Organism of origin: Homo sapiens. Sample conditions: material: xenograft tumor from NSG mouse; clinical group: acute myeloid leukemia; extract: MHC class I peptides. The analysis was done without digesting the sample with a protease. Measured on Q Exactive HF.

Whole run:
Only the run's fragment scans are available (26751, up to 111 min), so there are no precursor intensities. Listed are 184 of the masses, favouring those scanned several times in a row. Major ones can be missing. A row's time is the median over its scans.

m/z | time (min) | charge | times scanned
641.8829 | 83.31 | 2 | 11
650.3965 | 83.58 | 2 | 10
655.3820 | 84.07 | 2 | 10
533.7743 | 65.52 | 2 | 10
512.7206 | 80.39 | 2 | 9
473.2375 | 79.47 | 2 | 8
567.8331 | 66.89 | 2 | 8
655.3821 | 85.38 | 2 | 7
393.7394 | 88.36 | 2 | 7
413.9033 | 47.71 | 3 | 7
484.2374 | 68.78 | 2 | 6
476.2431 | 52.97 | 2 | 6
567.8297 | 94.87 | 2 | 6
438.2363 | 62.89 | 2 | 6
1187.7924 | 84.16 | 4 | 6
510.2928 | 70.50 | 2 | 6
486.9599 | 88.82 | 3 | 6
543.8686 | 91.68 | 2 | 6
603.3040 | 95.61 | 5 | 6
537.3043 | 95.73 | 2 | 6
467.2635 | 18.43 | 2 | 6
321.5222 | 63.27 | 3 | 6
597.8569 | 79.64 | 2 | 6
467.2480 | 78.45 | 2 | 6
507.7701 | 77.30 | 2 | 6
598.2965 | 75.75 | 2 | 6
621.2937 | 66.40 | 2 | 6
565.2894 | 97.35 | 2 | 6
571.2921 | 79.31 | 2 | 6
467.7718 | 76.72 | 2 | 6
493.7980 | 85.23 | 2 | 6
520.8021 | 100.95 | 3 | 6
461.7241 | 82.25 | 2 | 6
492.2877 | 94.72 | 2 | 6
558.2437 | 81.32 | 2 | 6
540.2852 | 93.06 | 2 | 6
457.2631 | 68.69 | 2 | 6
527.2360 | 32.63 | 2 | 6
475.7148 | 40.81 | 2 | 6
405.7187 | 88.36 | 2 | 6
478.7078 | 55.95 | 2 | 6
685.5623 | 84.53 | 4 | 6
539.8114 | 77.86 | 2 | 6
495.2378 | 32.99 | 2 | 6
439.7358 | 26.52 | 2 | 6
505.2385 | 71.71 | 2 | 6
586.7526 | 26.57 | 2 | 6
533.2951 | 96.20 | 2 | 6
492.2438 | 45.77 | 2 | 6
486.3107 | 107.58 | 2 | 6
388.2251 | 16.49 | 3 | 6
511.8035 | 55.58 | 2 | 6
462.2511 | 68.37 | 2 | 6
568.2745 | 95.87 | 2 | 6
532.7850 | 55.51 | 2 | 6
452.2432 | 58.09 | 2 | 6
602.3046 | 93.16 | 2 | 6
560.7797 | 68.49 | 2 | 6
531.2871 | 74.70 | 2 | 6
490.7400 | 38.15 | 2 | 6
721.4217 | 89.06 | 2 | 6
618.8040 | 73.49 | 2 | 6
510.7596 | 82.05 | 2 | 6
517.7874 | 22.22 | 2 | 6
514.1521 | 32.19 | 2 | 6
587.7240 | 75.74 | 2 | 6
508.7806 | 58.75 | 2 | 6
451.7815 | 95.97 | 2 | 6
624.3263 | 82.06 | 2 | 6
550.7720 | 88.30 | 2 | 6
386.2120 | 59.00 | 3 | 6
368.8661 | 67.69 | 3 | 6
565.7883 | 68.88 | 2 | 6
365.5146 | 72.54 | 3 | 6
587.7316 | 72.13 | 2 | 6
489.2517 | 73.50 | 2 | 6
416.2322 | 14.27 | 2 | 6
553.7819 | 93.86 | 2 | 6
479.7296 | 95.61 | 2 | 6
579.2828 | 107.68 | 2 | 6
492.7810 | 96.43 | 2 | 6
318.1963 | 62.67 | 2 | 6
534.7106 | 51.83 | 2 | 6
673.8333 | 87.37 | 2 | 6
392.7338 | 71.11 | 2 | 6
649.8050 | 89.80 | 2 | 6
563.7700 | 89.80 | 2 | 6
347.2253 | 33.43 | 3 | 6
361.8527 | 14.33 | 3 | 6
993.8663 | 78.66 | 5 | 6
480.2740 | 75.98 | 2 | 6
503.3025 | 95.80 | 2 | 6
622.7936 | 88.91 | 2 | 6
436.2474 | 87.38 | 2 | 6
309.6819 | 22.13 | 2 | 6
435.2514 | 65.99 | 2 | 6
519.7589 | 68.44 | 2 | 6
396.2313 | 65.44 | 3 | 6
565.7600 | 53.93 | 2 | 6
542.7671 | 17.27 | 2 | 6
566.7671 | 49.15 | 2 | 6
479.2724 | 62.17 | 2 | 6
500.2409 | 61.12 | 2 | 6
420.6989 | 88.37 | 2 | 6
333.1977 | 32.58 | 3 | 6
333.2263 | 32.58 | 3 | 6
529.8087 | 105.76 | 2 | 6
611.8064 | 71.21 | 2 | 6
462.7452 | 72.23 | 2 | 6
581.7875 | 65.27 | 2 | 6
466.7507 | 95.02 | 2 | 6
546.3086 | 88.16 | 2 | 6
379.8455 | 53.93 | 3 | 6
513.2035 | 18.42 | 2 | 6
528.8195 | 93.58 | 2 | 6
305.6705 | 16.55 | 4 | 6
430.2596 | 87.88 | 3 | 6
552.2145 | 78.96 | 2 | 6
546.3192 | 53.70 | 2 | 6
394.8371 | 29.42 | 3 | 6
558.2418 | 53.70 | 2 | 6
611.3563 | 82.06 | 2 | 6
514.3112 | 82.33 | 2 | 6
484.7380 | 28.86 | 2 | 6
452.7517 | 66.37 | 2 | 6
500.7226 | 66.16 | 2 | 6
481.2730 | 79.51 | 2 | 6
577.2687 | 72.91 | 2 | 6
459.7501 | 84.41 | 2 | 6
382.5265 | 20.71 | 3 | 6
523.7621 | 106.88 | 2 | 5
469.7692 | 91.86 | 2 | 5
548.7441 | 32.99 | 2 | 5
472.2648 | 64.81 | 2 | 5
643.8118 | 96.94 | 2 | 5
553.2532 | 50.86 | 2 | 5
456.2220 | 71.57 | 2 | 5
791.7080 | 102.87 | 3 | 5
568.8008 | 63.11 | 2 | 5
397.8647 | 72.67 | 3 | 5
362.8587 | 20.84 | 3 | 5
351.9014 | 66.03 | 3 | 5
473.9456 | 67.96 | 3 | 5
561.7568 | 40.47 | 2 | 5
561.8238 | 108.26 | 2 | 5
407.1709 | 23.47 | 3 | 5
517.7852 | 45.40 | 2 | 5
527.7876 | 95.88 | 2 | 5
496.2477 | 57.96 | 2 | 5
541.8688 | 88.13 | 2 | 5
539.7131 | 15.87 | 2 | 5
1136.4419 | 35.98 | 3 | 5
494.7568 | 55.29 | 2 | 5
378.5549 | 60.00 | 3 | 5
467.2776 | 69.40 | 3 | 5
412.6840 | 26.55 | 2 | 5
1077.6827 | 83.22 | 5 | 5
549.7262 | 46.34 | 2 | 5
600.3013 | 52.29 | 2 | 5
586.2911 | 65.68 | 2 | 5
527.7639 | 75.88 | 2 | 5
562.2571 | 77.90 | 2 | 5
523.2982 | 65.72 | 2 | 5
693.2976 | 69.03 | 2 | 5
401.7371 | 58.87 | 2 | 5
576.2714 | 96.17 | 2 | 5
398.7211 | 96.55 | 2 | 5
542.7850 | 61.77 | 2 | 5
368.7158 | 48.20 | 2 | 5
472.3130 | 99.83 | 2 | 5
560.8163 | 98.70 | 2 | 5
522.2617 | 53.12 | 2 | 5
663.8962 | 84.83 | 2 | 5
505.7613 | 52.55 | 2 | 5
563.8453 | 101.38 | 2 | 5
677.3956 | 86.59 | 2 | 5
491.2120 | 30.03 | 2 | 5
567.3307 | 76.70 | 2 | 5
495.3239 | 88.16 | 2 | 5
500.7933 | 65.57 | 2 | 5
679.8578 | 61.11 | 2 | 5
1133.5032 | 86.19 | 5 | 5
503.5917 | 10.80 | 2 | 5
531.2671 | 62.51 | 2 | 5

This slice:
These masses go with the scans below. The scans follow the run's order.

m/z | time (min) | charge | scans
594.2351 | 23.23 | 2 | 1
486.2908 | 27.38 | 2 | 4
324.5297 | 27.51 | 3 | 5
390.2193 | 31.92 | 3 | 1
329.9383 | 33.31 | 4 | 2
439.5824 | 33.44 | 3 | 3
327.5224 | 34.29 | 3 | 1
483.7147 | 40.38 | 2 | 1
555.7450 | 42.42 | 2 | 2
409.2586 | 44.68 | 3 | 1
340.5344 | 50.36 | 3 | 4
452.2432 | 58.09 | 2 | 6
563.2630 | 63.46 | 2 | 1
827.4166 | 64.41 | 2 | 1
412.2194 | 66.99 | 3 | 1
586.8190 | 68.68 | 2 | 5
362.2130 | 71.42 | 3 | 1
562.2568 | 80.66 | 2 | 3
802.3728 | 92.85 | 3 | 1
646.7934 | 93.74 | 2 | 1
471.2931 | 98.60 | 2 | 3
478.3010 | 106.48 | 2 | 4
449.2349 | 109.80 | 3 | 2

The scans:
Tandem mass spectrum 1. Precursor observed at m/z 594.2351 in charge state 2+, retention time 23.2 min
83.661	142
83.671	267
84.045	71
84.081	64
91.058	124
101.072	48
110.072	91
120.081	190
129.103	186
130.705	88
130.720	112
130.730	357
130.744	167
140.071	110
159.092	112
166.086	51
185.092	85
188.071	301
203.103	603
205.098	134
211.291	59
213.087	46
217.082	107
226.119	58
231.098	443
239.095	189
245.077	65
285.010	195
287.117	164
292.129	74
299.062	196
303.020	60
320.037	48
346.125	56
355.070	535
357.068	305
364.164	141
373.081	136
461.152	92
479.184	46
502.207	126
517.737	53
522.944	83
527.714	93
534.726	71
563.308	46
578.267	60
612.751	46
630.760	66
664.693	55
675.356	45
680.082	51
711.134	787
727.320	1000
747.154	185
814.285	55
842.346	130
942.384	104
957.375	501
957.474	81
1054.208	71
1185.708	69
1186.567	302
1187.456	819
Candidate: TEDDPQSQHM (99%)
Annotated peaks: 84.045 (immonium E-H2O) | 101.072 (immonium Q) | 110.072 (immonium H) | 203.103 (a2) | 213.087 (b2-H2O) | 231.098 (b2) | 287.117 (y2) | 346.125 (b3) | 364.164 (y6^2) | 461.152 (b4) | 502.207 (y4) | 578.267 (internal-PQSQH) | 727.320 (y6) | 842.346 (y7) | 957.375 (y8)

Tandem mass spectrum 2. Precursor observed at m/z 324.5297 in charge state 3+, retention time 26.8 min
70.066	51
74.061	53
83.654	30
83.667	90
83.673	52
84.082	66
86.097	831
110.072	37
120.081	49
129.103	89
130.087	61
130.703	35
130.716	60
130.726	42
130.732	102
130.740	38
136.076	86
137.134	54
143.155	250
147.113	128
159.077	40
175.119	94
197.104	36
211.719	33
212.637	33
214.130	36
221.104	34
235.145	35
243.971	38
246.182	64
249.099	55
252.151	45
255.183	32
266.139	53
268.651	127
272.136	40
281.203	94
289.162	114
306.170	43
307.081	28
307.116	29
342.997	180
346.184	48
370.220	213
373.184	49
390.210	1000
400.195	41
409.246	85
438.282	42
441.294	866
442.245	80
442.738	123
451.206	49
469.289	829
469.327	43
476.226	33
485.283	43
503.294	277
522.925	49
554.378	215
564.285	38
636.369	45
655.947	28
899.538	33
Candidate: GRVGVITNR (99%)
Annotated peaks: 74.061 (immonium T) | 86.097 (immonium L/I) | 175.119 (y1) | 197.104 (b2-NH3) | 214.130 (b2) | 235.145 (b5^2) | 252.151 (y4^2) | 272.136 (y2-NH3) | 289.162 (y2) | 370.220 (b4) | 373.184 (y3-NH3) | 390.210 (y3) | 441.294 (a5) | 469.289 (b5) | 485.283 (y4-H2O) | 503.294 (y4)

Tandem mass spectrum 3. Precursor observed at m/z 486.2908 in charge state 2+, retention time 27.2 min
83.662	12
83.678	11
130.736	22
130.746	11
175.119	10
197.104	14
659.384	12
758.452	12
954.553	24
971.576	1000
Candidate: GRVGVITNR (90%)
Annotated peaks: 175.119 (y1) | 197.104 (b2-NH3) | 659.384 (y6) | 758.452 (y7) | 971.576 (parent)

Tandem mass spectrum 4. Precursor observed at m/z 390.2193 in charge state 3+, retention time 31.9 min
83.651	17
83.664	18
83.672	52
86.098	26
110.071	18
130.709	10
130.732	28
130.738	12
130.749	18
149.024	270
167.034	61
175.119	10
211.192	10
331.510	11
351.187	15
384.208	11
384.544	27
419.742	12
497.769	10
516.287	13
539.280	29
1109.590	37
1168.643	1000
Candidate: RRWGPNVQR (90%)
Annotated peaks: 175.119 (y1) | 384.208 (b6^2) | 384.544 (parent-NH3^3) | 497.769 (b8^2) | 516.287 (y4) | 539.280 (b4-NH3) | 1168.643 (parent)

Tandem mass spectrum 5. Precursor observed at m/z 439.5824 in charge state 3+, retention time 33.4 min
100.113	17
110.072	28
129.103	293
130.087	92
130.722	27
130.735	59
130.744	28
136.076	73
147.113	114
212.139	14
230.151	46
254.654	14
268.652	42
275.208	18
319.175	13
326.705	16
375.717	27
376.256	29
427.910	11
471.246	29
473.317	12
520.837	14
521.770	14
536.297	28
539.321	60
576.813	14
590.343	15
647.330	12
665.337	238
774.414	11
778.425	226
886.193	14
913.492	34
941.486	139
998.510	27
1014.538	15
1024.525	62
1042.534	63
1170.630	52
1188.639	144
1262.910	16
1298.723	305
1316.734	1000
Candidate: HRLEELYTKK (99%)
Annotated peaks: 110.072 (immonium H) | 129.103 (y1-H2O) | 130.087 (y1-NH3) | 136.076 (immonium Y) | 147.113 (y1) | 268.652 (b4^2) | 275.208 (y2) | 326.705 (y5^2) | 376.256 (y3) | 471.246 (b7^2) | 521.770 (b8^2) | 536.297 (b4) | 539.321 (y4) | 576.813 (b9-H2O^2) | 590.343 (y9^2) | 647.330 (b5-H2O) | 665.337 (b5) | 778.425 (b6) | 913.492 (a7) | 941.486 (b7) | 1014.538 (a8) | 1024.525 (b8-H2O) | 1042.534 (b8) | 1170.630 (b9) | 1316.734 (parent)

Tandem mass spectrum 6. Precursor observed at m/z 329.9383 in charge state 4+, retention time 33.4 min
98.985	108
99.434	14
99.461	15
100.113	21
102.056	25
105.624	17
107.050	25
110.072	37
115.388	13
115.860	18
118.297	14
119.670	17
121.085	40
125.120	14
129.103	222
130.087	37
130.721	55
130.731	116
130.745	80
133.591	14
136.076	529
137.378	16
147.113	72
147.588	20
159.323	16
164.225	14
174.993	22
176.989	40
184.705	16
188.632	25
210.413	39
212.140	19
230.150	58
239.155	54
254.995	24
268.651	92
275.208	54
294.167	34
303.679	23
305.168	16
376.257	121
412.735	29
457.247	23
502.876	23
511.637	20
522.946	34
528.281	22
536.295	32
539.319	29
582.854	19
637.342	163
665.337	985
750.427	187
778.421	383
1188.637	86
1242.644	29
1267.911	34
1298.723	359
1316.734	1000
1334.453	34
Same neutral mass as scan 5, in a different charge state and at about the same time. The peaks in common include that scan's b4, b4^2, b5, b6, y1, y2, y3 and y4.
Candidate: HRLEELYTKK (99%)
Annotated peaks: 102.056 (immonium E) | 110.072 (immonium H) | 129.103 (y1-H2O) | 130.087 (y1-NH3) | 136.076 (immonium Y) | 147.113 (y1) | 147.588 (b2^2) | 188.632 (y3^2) | 212.140 (internal-TK-H2O) | 230.150 (internal-TK) | 268.651 (b4^2) | 275.208 (y2) | 294.167 (b2) | 376.257 (y3) | 528.281 (internal-RLEE) | 536.295 (b4) | 539.319 (y4) | 637.342 (a5) | 665.337 (b5) | 750.427 (a6) | 778.421 (b6) | 1316.734 (parent)

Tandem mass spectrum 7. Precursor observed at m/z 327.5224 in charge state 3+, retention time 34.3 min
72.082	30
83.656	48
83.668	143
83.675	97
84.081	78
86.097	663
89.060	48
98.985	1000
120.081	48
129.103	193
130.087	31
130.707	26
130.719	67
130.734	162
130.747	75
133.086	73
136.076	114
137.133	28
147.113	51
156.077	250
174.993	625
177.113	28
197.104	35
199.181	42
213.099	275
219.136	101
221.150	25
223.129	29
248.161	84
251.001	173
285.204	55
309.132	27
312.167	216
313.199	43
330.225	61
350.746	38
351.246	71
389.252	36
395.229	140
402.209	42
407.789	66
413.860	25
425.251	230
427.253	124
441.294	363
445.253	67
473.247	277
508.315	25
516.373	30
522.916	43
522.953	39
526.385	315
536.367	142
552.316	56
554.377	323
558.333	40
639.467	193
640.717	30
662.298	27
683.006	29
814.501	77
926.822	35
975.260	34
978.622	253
Candidate: TRSGAIFTK (99%)
Annotated peaks: 84.081 (immonium K-NH3) | 86.097 (immonium L/I) | 120.081 (immonium F) | 129.103 (y1-H2O) | 130.087 (y1-NH3) | 147.113 (y1) | 248.161 (y2) | 395.229 (y3) | 402.209 (b4) | 445.253 (a5) | 473.247 (b5) | 508.315 (y4)

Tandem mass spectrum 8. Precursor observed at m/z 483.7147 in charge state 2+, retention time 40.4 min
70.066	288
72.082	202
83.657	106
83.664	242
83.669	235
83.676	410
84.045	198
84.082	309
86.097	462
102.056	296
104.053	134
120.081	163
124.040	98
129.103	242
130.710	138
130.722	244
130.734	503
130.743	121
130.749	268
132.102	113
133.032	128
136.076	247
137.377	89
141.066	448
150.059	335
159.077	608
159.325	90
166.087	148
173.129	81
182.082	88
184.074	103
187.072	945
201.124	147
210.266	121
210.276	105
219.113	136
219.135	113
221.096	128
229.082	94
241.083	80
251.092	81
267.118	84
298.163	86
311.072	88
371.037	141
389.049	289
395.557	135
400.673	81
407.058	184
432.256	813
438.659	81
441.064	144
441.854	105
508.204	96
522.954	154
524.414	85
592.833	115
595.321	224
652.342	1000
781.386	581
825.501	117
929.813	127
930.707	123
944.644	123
Candidate: no reliable match

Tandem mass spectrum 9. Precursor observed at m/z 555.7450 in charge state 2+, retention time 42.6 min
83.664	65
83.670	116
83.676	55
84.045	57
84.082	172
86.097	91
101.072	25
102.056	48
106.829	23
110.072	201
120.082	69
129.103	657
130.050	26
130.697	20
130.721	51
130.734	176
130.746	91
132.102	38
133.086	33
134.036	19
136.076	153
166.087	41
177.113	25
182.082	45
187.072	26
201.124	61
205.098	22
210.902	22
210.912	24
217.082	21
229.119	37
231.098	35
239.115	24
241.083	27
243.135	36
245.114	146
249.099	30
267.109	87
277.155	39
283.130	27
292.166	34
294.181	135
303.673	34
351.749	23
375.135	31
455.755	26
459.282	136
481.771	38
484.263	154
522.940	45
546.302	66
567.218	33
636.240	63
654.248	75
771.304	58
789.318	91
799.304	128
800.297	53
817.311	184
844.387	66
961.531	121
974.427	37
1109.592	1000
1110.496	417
Candidate: HEGENSYKF (99%)
Annotated peaks: 84.045 (immonium E-H2O) | 84.082 (immonium K-NH3) | 102.056 (immonium E) | 110.072 (immonium H) | 120.082 (immonium F) | 136.076 (immonium Y) | 166.087 (y1) | 239.115 (a2) | 249.099 (b2-H2O) | 267.109 (b2) | 277.155 (y2-NH3) | 294.181 (y2) | 567.218 (b5) | 636.240 (b6-H2O) | 654.248 (b6) | 789.318 (a7) | 799.304 (b7-H2O) | 817.311 (b7) | 844.387 (y7)

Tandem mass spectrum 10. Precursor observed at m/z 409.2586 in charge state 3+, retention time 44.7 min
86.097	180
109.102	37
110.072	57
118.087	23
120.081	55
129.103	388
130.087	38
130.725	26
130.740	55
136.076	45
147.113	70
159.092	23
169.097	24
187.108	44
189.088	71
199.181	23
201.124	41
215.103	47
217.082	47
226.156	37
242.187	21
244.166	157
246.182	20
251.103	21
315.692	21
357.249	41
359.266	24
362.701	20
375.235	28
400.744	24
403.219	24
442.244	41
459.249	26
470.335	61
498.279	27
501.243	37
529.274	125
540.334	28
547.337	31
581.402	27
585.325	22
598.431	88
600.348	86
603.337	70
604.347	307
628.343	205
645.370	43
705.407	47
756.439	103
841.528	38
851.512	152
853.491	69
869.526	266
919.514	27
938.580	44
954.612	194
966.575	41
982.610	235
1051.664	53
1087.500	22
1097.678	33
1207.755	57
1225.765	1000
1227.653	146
Candidate: GRVESVKILPK (99%)
Annotated peaks: 86.097 (immonium L/I) | 129.103 (y1-H2O) | 130.087 (y1-NH3) | 147.113 (y1) | 226.156 (y2-H2O) | 244.166 (y2) | 357.249 (y3) | 442.244 (b4) | 470.335 (y4) | 529.274 (b5) | 540.334 (b10^2) | 581.402 (y5-NH3) | 598.431 (y5) | 600.348 (a6) | 628.343 (b6) | 756.439 (b7) | 841.528 (a8) | 851.512 (b8-H2O) | 869.526 (b8) | 954.612 (a9) | 982.610 (b9) | 1225.765 (parent)

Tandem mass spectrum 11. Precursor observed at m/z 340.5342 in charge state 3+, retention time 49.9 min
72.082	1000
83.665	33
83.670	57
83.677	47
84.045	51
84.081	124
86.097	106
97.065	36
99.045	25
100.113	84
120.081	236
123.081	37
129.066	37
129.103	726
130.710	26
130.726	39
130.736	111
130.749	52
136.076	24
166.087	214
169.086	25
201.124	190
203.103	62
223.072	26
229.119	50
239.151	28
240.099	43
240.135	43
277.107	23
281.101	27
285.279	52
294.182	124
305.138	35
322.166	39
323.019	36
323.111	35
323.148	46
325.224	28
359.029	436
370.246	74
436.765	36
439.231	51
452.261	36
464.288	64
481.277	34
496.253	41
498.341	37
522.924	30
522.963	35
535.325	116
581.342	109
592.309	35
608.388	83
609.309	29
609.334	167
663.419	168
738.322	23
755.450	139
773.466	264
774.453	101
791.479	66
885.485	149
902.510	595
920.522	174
Candidate: VEQKAGIKF (99%)
Annotated peaks: 72.082 (immonium V) | 84.045 (immonium E-H2O) | 84.081 (immonium K-NH3) | 86.097 (immonium L/I) | 120.081 (immonium F) | 129.066 (internal-AG) | 166.087 (y1) | 201.124 (a2) | 229.119 (b2) | 294.182 (y2) | 370.246 (internal-KAGI) | 464.288 (y4) | 535.325 (y5) | 663.419 (y6) | 774.453 (y7-NH3) | 791.479 (y7) | 902.510 (y8-H2O) | 920.522 (y8)

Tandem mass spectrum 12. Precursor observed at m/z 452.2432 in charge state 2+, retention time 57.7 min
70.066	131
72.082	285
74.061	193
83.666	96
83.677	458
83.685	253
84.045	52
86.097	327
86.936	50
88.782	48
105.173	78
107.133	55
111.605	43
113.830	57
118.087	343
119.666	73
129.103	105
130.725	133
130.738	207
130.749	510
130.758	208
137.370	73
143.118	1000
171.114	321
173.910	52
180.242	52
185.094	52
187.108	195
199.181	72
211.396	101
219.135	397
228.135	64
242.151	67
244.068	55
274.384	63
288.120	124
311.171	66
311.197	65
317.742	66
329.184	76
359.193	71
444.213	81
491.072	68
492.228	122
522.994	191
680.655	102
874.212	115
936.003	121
Candidate: unassigned

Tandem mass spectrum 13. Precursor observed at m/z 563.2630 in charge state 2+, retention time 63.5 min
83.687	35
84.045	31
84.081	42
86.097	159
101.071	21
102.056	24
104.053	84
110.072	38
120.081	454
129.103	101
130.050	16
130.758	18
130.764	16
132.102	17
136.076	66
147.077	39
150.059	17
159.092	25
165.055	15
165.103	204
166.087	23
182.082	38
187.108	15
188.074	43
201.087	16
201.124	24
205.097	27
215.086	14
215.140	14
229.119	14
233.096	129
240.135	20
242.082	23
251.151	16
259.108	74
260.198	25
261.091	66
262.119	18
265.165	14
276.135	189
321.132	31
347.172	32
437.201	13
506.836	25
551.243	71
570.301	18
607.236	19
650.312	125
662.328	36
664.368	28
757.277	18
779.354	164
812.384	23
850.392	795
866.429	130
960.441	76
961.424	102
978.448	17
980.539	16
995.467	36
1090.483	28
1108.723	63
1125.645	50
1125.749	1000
Candidate: FQAEVNRMM (99%)
Annotated peaks: 84.045 (immonium E-H2O) | 101.071 (immonium Q) | 102.056 (immonium E) | 104.053 (immonium M) | 120.081 (immonium F) | 150.059 (y1) | 201.087 (internal-AE) | 201.124 (internal-EV-CO) | 229.119 (internal-EV) | 259.108 (b2-NH3) | 276.135 (b2) | 347.172 (b3) | 437.201 (y3) | 551.243 (y4) | 650.312 (y5) | 779.354 (y6) | 850.392 (y7) | 960.441 (y8-H2O) | 961.424 (y8-NH3) | 978.448 (y8)

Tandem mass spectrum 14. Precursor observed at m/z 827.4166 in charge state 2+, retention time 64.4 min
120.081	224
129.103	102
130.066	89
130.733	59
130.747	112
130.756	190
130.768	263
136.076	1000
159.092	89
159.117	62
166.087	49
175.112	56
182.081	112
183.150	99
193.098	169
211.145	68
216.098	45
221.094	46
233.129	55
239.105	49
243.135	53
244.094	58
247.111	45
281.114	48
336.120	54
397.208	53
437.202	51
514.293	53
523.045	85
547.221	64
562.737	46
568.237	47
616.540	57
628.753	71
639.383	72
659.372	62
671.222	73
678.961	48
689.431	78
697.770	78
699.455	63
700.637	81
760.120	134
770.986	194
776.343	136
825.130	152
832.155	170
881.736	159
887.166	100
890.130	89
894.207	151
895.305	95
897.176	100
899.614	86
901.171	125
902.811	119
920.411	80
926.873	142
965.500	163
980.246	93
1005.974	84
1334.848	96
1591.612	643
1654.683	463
Candidate: no peptide assigned

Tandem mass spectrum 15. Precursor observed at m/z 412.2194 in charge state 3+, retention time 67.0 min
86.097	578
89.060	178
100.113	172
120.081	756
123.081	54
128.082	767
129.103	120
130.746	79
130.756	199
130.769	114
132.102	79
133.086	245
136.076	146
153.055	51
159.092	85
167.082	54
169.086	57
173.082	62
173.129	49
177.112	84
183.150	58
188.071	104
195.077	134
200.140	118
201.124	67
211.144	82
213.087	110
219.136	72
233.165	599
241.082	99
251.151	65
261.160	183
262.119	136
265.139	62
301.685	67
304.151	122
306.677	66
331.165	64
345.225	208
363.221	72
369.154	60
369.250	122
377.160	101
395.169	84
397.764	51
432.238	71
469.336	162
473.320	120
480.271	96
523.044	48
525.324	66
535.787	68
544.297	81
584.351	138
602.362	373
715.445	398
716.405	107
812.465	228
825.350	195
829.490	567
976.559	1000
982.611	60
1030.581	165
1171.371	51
Candidate: EEFNIEKGRL (99%)
Annotated peaks: 86.097 (immonium L/I) | 120.081 (immonium F) | 132.102 (y1) | 241.082 (b2-H2O) | 262.119 (internal-FN) | 301.685 (y5^2) | 345.225 (y3) | 473.320 (y4) | 480.271 (y8-NH3^2) | 544.297 (y9-H2O^2) | 584.351 (y5-H2O) | 602.362 (y5) | 715.445 (y6) | 812.465 (y7-NH3) | 829.490 (y7) | 976.559 (y8)

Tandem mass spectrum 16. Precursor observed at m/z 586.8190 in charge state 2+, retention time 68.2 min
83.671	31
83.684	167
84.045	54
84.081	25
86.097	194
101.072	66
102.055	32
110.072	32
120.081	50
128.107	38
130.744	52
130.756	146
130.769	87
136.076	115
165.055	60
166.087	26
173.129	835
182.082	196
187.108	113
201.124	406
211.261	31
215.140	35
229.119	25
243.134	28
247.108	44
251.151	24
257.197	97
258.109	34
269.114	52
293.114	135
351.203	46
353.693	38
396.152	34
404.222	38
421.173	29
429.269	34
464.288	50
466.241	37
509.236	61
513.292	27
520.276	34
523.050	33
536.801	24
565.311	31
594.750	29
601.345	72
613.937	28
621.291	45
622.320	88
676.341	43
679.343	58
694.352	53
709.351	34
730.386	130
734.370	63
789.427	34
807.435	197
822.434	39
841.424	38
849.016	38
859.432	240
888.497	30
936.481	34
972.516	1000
Candidate: TVIEEHLGKF (99%)
Annotated peaks: 84.045 (immonium E-H2O) | 84.081 (immonium K-NH3) | 86.097 (immonium L/I) | 102.055 (immonium E) | 110.072 (immonium H) | 120.081 (immonium F) | 166.087 (y1) | 173.129 (a2) | 201.124 (b2) | 215.140 (internal-IE-CO) | 243.134 (internal-IE) | 251.151 (internal-HL) | 351.203 (y3) | 396.152 (internal-EEH) | 464.288 (y4) | 509.236 (internal-IEEH) | 601.345 (y5) | 709.351 (b6) | 730.386 (y6) | 822.434 (b7) | 841.424 (y7-H2O) | 859.432 (y7) | 972.516 (y8)

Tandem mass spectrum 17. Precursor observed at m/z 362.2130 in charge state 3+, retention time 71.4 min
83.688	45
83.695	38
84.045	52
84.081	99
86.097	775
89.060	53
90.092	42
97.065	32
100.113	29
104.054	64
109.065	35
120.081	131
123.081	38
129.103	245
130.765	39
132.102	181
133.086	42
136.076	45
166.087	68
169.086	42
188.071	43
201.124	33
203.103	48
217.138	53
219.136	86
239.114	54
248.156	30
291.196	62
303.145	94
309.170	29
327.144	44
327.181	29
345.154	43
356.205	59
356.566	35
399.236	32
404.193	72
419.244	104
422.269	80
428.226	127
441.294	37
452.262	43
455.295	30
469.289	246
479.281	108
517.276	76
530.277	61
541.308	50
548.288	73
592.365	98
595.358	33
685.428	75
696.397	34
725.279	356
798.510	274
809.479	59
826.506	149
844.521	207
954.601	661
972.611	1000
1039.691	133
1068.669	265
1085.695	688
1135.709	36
Candidate: QRALVITHF (99%)
Annotated peaks: 84.045 (immonium Q-NH3) | 86.097 (immonium L/I) | 120.081 (immonium F) | 166.087 (y1) | 303.145 (y2) | 356.205 (b3) | 404.193 (y3) | 441.294 (a4) | 452.262 (b4-NH3) | 469.289 (b4) | 517.276 (y4)

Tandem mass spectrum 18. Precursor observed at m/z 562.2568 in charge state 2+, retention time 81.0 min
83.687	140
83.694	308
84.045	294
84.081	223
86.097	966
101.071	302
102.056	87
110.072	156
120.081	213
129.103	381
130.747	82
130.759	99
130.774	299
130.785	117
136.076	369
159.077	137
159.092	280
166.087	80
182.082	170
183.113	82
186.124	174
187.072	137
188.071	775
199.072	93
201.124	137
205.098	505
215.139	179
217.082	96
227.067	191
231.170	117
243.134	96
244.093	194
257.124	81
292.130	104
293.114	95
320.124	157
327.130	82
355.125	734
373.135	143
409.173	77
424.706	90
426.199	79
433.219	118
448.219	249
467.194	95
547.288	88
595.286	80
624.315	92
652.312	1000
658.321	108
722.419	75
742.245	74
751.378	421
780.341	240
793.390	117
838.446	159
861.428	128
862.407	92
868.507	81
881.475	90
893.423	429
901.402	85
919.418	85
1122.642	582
Candidate: EDQVGKFDW (99%)
Annotated peaks: 84.045 (immonium E-H2O) | 84.081 (immonium K-NH3) | 101.071 (immonium Q) | 102.056 (a1) | 120.081 (immonium F) | 159.092 (immonium W) | 205.098 (y1) | 217.082 (a2) | 227.067 (b2-H2O) | 320.124 (y2) | 355.125 (b3-H2O) | 373.135 (b3) | 448.219 (internal-GKFD) | 467.194 (y3) | 595.286 (y4) | 652.312 (y5) | 751.378 (y6) | 861.428 (y7-H2O) | 862.407 (y7-NH3) | 901.402 (b8-H2O) | 919.418 (b8)

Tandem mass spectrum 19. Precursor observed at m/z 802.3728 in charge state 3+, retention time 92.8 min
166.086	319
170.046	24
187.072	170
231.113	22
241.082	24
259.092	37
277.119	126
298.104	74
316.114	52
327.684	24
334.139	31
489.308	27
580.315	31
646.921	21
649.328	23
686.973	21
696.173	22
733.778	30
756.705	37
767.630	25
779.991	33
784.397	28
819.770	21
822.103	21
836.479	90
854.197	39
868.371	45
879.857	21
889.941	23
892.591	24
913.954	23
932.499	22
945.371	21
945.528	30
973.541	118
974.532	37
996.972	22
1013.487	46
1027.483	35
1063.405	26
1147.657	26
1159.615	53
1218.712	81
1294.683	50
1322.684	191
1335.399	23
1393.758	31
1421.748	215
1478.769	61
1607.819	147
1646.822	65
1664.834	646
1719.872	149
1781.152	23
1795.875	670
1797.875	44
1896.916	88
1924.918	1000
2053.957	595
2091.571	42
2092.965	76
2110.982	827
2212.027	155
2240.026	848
Candidate: YAKRAFVHWYVGEGMEEGEF (99%)
Annotated peaks: 166.086 (y1) | 187.072 (internal-GE) | 241.082 (internal-EE-H2O) | 259.092 (internal-EE) | 277.119 (y2-H2O) | 298.104 (internal-EEG-H2O) | 316.114 (internal-EEG) | 334.139 (y3-H2O) | 580.315 (b9^2) | 836.479 (b7) | 973.541 (b8) | 1027.483 (b17^2) | 1159.615 (b9) | 1294.683 (a10) | 1322.684 (b10) | 1393.758 (a11) | 1421.748 (b11) | 1478.769 (b12) | 1607.819 (b13) | 1646.822 (b14-H2O) | 1664.834 (b14) | 1795.875 (b15) | 1896.916 (a16) | 1924.918 (b16) | 2053.957 (b17) | 2092.965 (b18-H2O) | 2110.982 (b18) | 2212.027 (a19) | 2240.026 (b19)

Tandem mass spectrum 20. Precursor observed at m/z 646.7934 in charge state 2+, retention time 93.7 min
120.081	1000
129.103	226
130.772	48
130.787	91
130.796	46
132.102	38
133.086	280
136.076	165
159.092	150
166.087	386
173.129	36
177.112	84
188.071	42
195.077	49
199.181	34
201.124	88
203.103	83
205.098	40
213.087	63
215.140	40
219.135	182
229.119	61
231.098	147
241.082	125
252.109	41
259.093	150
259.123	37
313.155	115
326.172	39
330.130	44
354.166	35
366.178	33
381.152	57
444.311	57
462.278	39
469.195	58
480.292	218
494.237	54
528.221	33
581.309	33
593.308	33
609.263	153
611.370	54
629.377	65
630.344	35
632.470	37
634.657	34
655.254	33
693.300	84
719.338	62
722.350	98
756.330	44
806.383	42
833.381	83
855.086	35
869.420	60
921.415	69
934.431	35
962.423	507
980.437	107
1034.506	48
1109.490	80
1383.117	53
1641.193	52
Candidate: EEIDIHNEFF (99%)
Annotated peaks: 120.081 (immonium F) | 166.087 (y1) | 201.124 (internal-ID-CO) | 229.119 (internal-ID) | 231.098 (a2) | 241.082 (b2-H2O) | 252.109 (internal-HN) | 259.093 (b2) | 313.155 (y2) | 354.166 (b3-H2O) | 366.178 (internal-DIH) | 381.152 (internal-HNE) | 469.195 (b4-H2O) | 494.237 (internal-IHNE) | 528.221 (internal-HNEF) | 693.300 (y5) | 719.338 (b6-H2O) | 806.383 (y6) | 833.381 (b7-H2O) | 921.415 (y7) | 962.423 (b8-H2O) | 980.437 (b8) | 1034.506 (y8) | 1109.490 (b9-H2O)

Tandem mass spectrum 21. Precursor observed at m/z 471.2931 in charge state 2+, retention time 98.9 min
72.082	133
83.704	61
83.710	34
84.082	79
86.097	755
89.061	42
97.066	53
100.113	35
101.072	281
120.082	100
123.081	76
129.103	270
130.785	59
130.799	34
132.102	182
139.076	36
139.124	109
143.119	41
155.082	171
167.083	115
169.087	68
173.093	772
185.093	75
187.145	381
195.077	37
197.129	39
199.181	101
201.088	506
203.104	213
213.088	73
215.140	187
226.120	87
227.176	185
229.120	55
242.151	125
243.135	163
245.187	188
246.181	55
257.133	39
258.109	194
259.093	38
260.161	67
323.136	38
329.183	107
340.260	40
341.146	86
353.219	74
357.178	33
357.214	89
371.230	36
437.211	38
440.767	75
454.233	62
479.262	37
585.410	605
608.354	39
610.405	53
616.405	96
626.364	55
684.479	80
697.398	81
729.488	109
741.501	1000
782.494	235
Candidate: AEGVLRALL (99%)
Annotated peaks: 72.082 (immonium V) | 86.097 (immonium L/I) | 132.102 (y1) | 173.093 (a2) | 201.088 (b2) | 227.176 (y2-H2O) | 245.187 (y2) | 258.109 (b3) | 329.183 (a4) | 357.178 (b4) | 585.410 (y5) | 608.354 (b6-H2O) | 626.364 (b6) | 684.479 (y6) | 697.398 (b7) | 741.501 (y7)

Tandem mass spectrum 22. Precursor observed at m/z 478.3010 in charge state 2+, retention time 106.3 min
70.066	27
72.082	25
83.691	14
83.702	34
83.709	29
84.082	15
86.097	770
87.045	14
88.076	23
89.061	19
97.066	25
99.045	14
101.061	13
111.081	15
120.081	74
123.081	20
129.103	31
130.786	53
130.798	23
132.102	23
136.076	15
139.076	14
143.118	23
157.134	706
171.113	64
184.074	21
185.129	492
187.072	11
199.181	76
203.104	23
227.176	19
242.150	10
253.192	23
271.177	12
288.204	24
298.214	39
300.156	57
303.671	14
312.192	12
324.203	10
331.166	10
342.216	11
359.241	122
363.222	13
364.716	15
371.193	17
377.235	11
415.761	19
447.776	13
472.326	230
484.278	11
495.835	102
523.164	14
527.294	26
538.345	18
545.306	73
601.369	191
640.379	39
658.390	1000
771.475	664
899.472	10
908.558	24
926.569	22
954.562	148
Candidate: ALLGELARL (99%)
Annotated peaks: 86.097 (immonium L/I) | 132.102 (y1) | 143.118 (internal-LG-CO) | 157.134 (a2) | 171.113 (internal-LG) | 185.129 (b2) | 187.072 (internal-GE) | 199.181 (internal-LL-CO) | 227.176 (internal-LL) | 271.177 (y2-NH3) | 288.204 (y2) | 298.214 (b3) | 300.156 (internal-LGE) | 342.216 (y3-NH3) | 359.241 (y3) | 371.193 (internal-GELA) | 377.235 (y7-H2O^2) | 472.326 (y4) | 484.278 (b5) | 601.369 (y5) | 640.379 (y6-H2O) | 658.390 (y6) | 771.475 (y7)

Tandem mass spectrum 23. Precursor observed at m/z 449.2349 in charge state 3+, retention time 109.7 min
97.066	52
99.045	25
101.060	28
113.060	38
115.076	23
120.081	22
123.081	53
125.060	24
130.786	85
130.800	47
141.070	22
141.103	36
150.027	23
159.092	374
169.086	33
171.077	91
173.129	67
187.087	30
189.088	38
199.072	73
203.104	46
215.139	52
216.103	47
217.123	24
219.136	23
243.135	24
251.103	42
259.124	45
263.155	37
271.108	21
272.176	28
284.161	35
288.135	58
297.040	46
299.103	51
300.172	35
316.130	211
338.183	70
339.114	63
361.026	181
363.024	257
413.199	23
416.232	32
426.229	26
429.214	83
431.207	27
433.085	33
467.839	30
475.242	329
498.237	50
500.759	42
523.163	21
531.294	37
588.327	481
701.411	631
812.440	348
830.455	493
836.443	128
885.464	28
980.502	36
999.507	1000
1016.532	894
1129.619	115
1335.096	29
Candidate: ESIWEILHRY (99%)
Annotated peaks: 159.092 (immonium W) | 189.088 (a2) | 199.072 (b2-H2O) | 215.139 (internal-EI-CO) | 243.135 (internal-EI) | 272.176 (internal-IW-CO) | 288.135 (internal-WE-CO) | 300.172 (internal-IW) | 316.130 (internal-WE) | 338.183 (y2) | 429.214 (internal-IWE) | 475.242 (y3) | 498.237 (b4-H2O) | 588.327 (y4) | 701.411 (y5) | 812.440 (y6-H2O) | 830.455 (y6) | 999.507 (y7-NH3) | 1016.532 (y7) | 1129.619 (y8)

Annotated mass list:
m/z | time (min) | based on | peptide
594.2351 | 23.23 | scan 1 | TEDDPQSQHM
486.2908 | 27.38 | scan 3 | GRVGVITNR
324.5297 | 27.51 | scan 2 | GRVGVITNR
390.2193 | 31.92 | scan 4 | RRWGPNVQR
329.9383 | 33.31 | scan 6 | HRLEELYTKK
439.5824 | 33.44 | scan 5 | HRLEELYTKK
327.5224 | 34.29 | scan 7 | TRSGAIFTK
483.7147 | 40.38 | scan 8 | unknown
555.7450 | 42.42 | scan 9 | HEGENSYKF
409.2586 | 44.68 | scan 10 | GRVESVKILPK
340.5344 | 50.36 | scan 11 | VEQKAGIKF
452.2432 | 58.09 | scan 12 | unknown
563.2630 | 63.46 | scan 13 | FQAEVNRMM
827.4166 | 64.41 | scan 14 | unknown
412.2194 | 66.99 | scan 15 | EEFNIEKGRL
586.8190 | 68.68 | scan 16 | TVIEEHLGKF
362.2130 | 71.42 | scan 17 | QRALVITHF
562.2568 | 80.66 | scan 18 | EDQVGKFDW
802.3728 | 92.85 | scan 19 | YAKRAFVHWYVGEGMEEGEF
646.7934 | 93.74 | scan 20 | EEIDIHNEFF
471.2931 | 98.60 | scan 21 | AEGVLRALL
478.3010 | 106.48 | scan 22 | ALLGELARL
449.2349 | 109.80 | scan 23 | ESIWEILHRY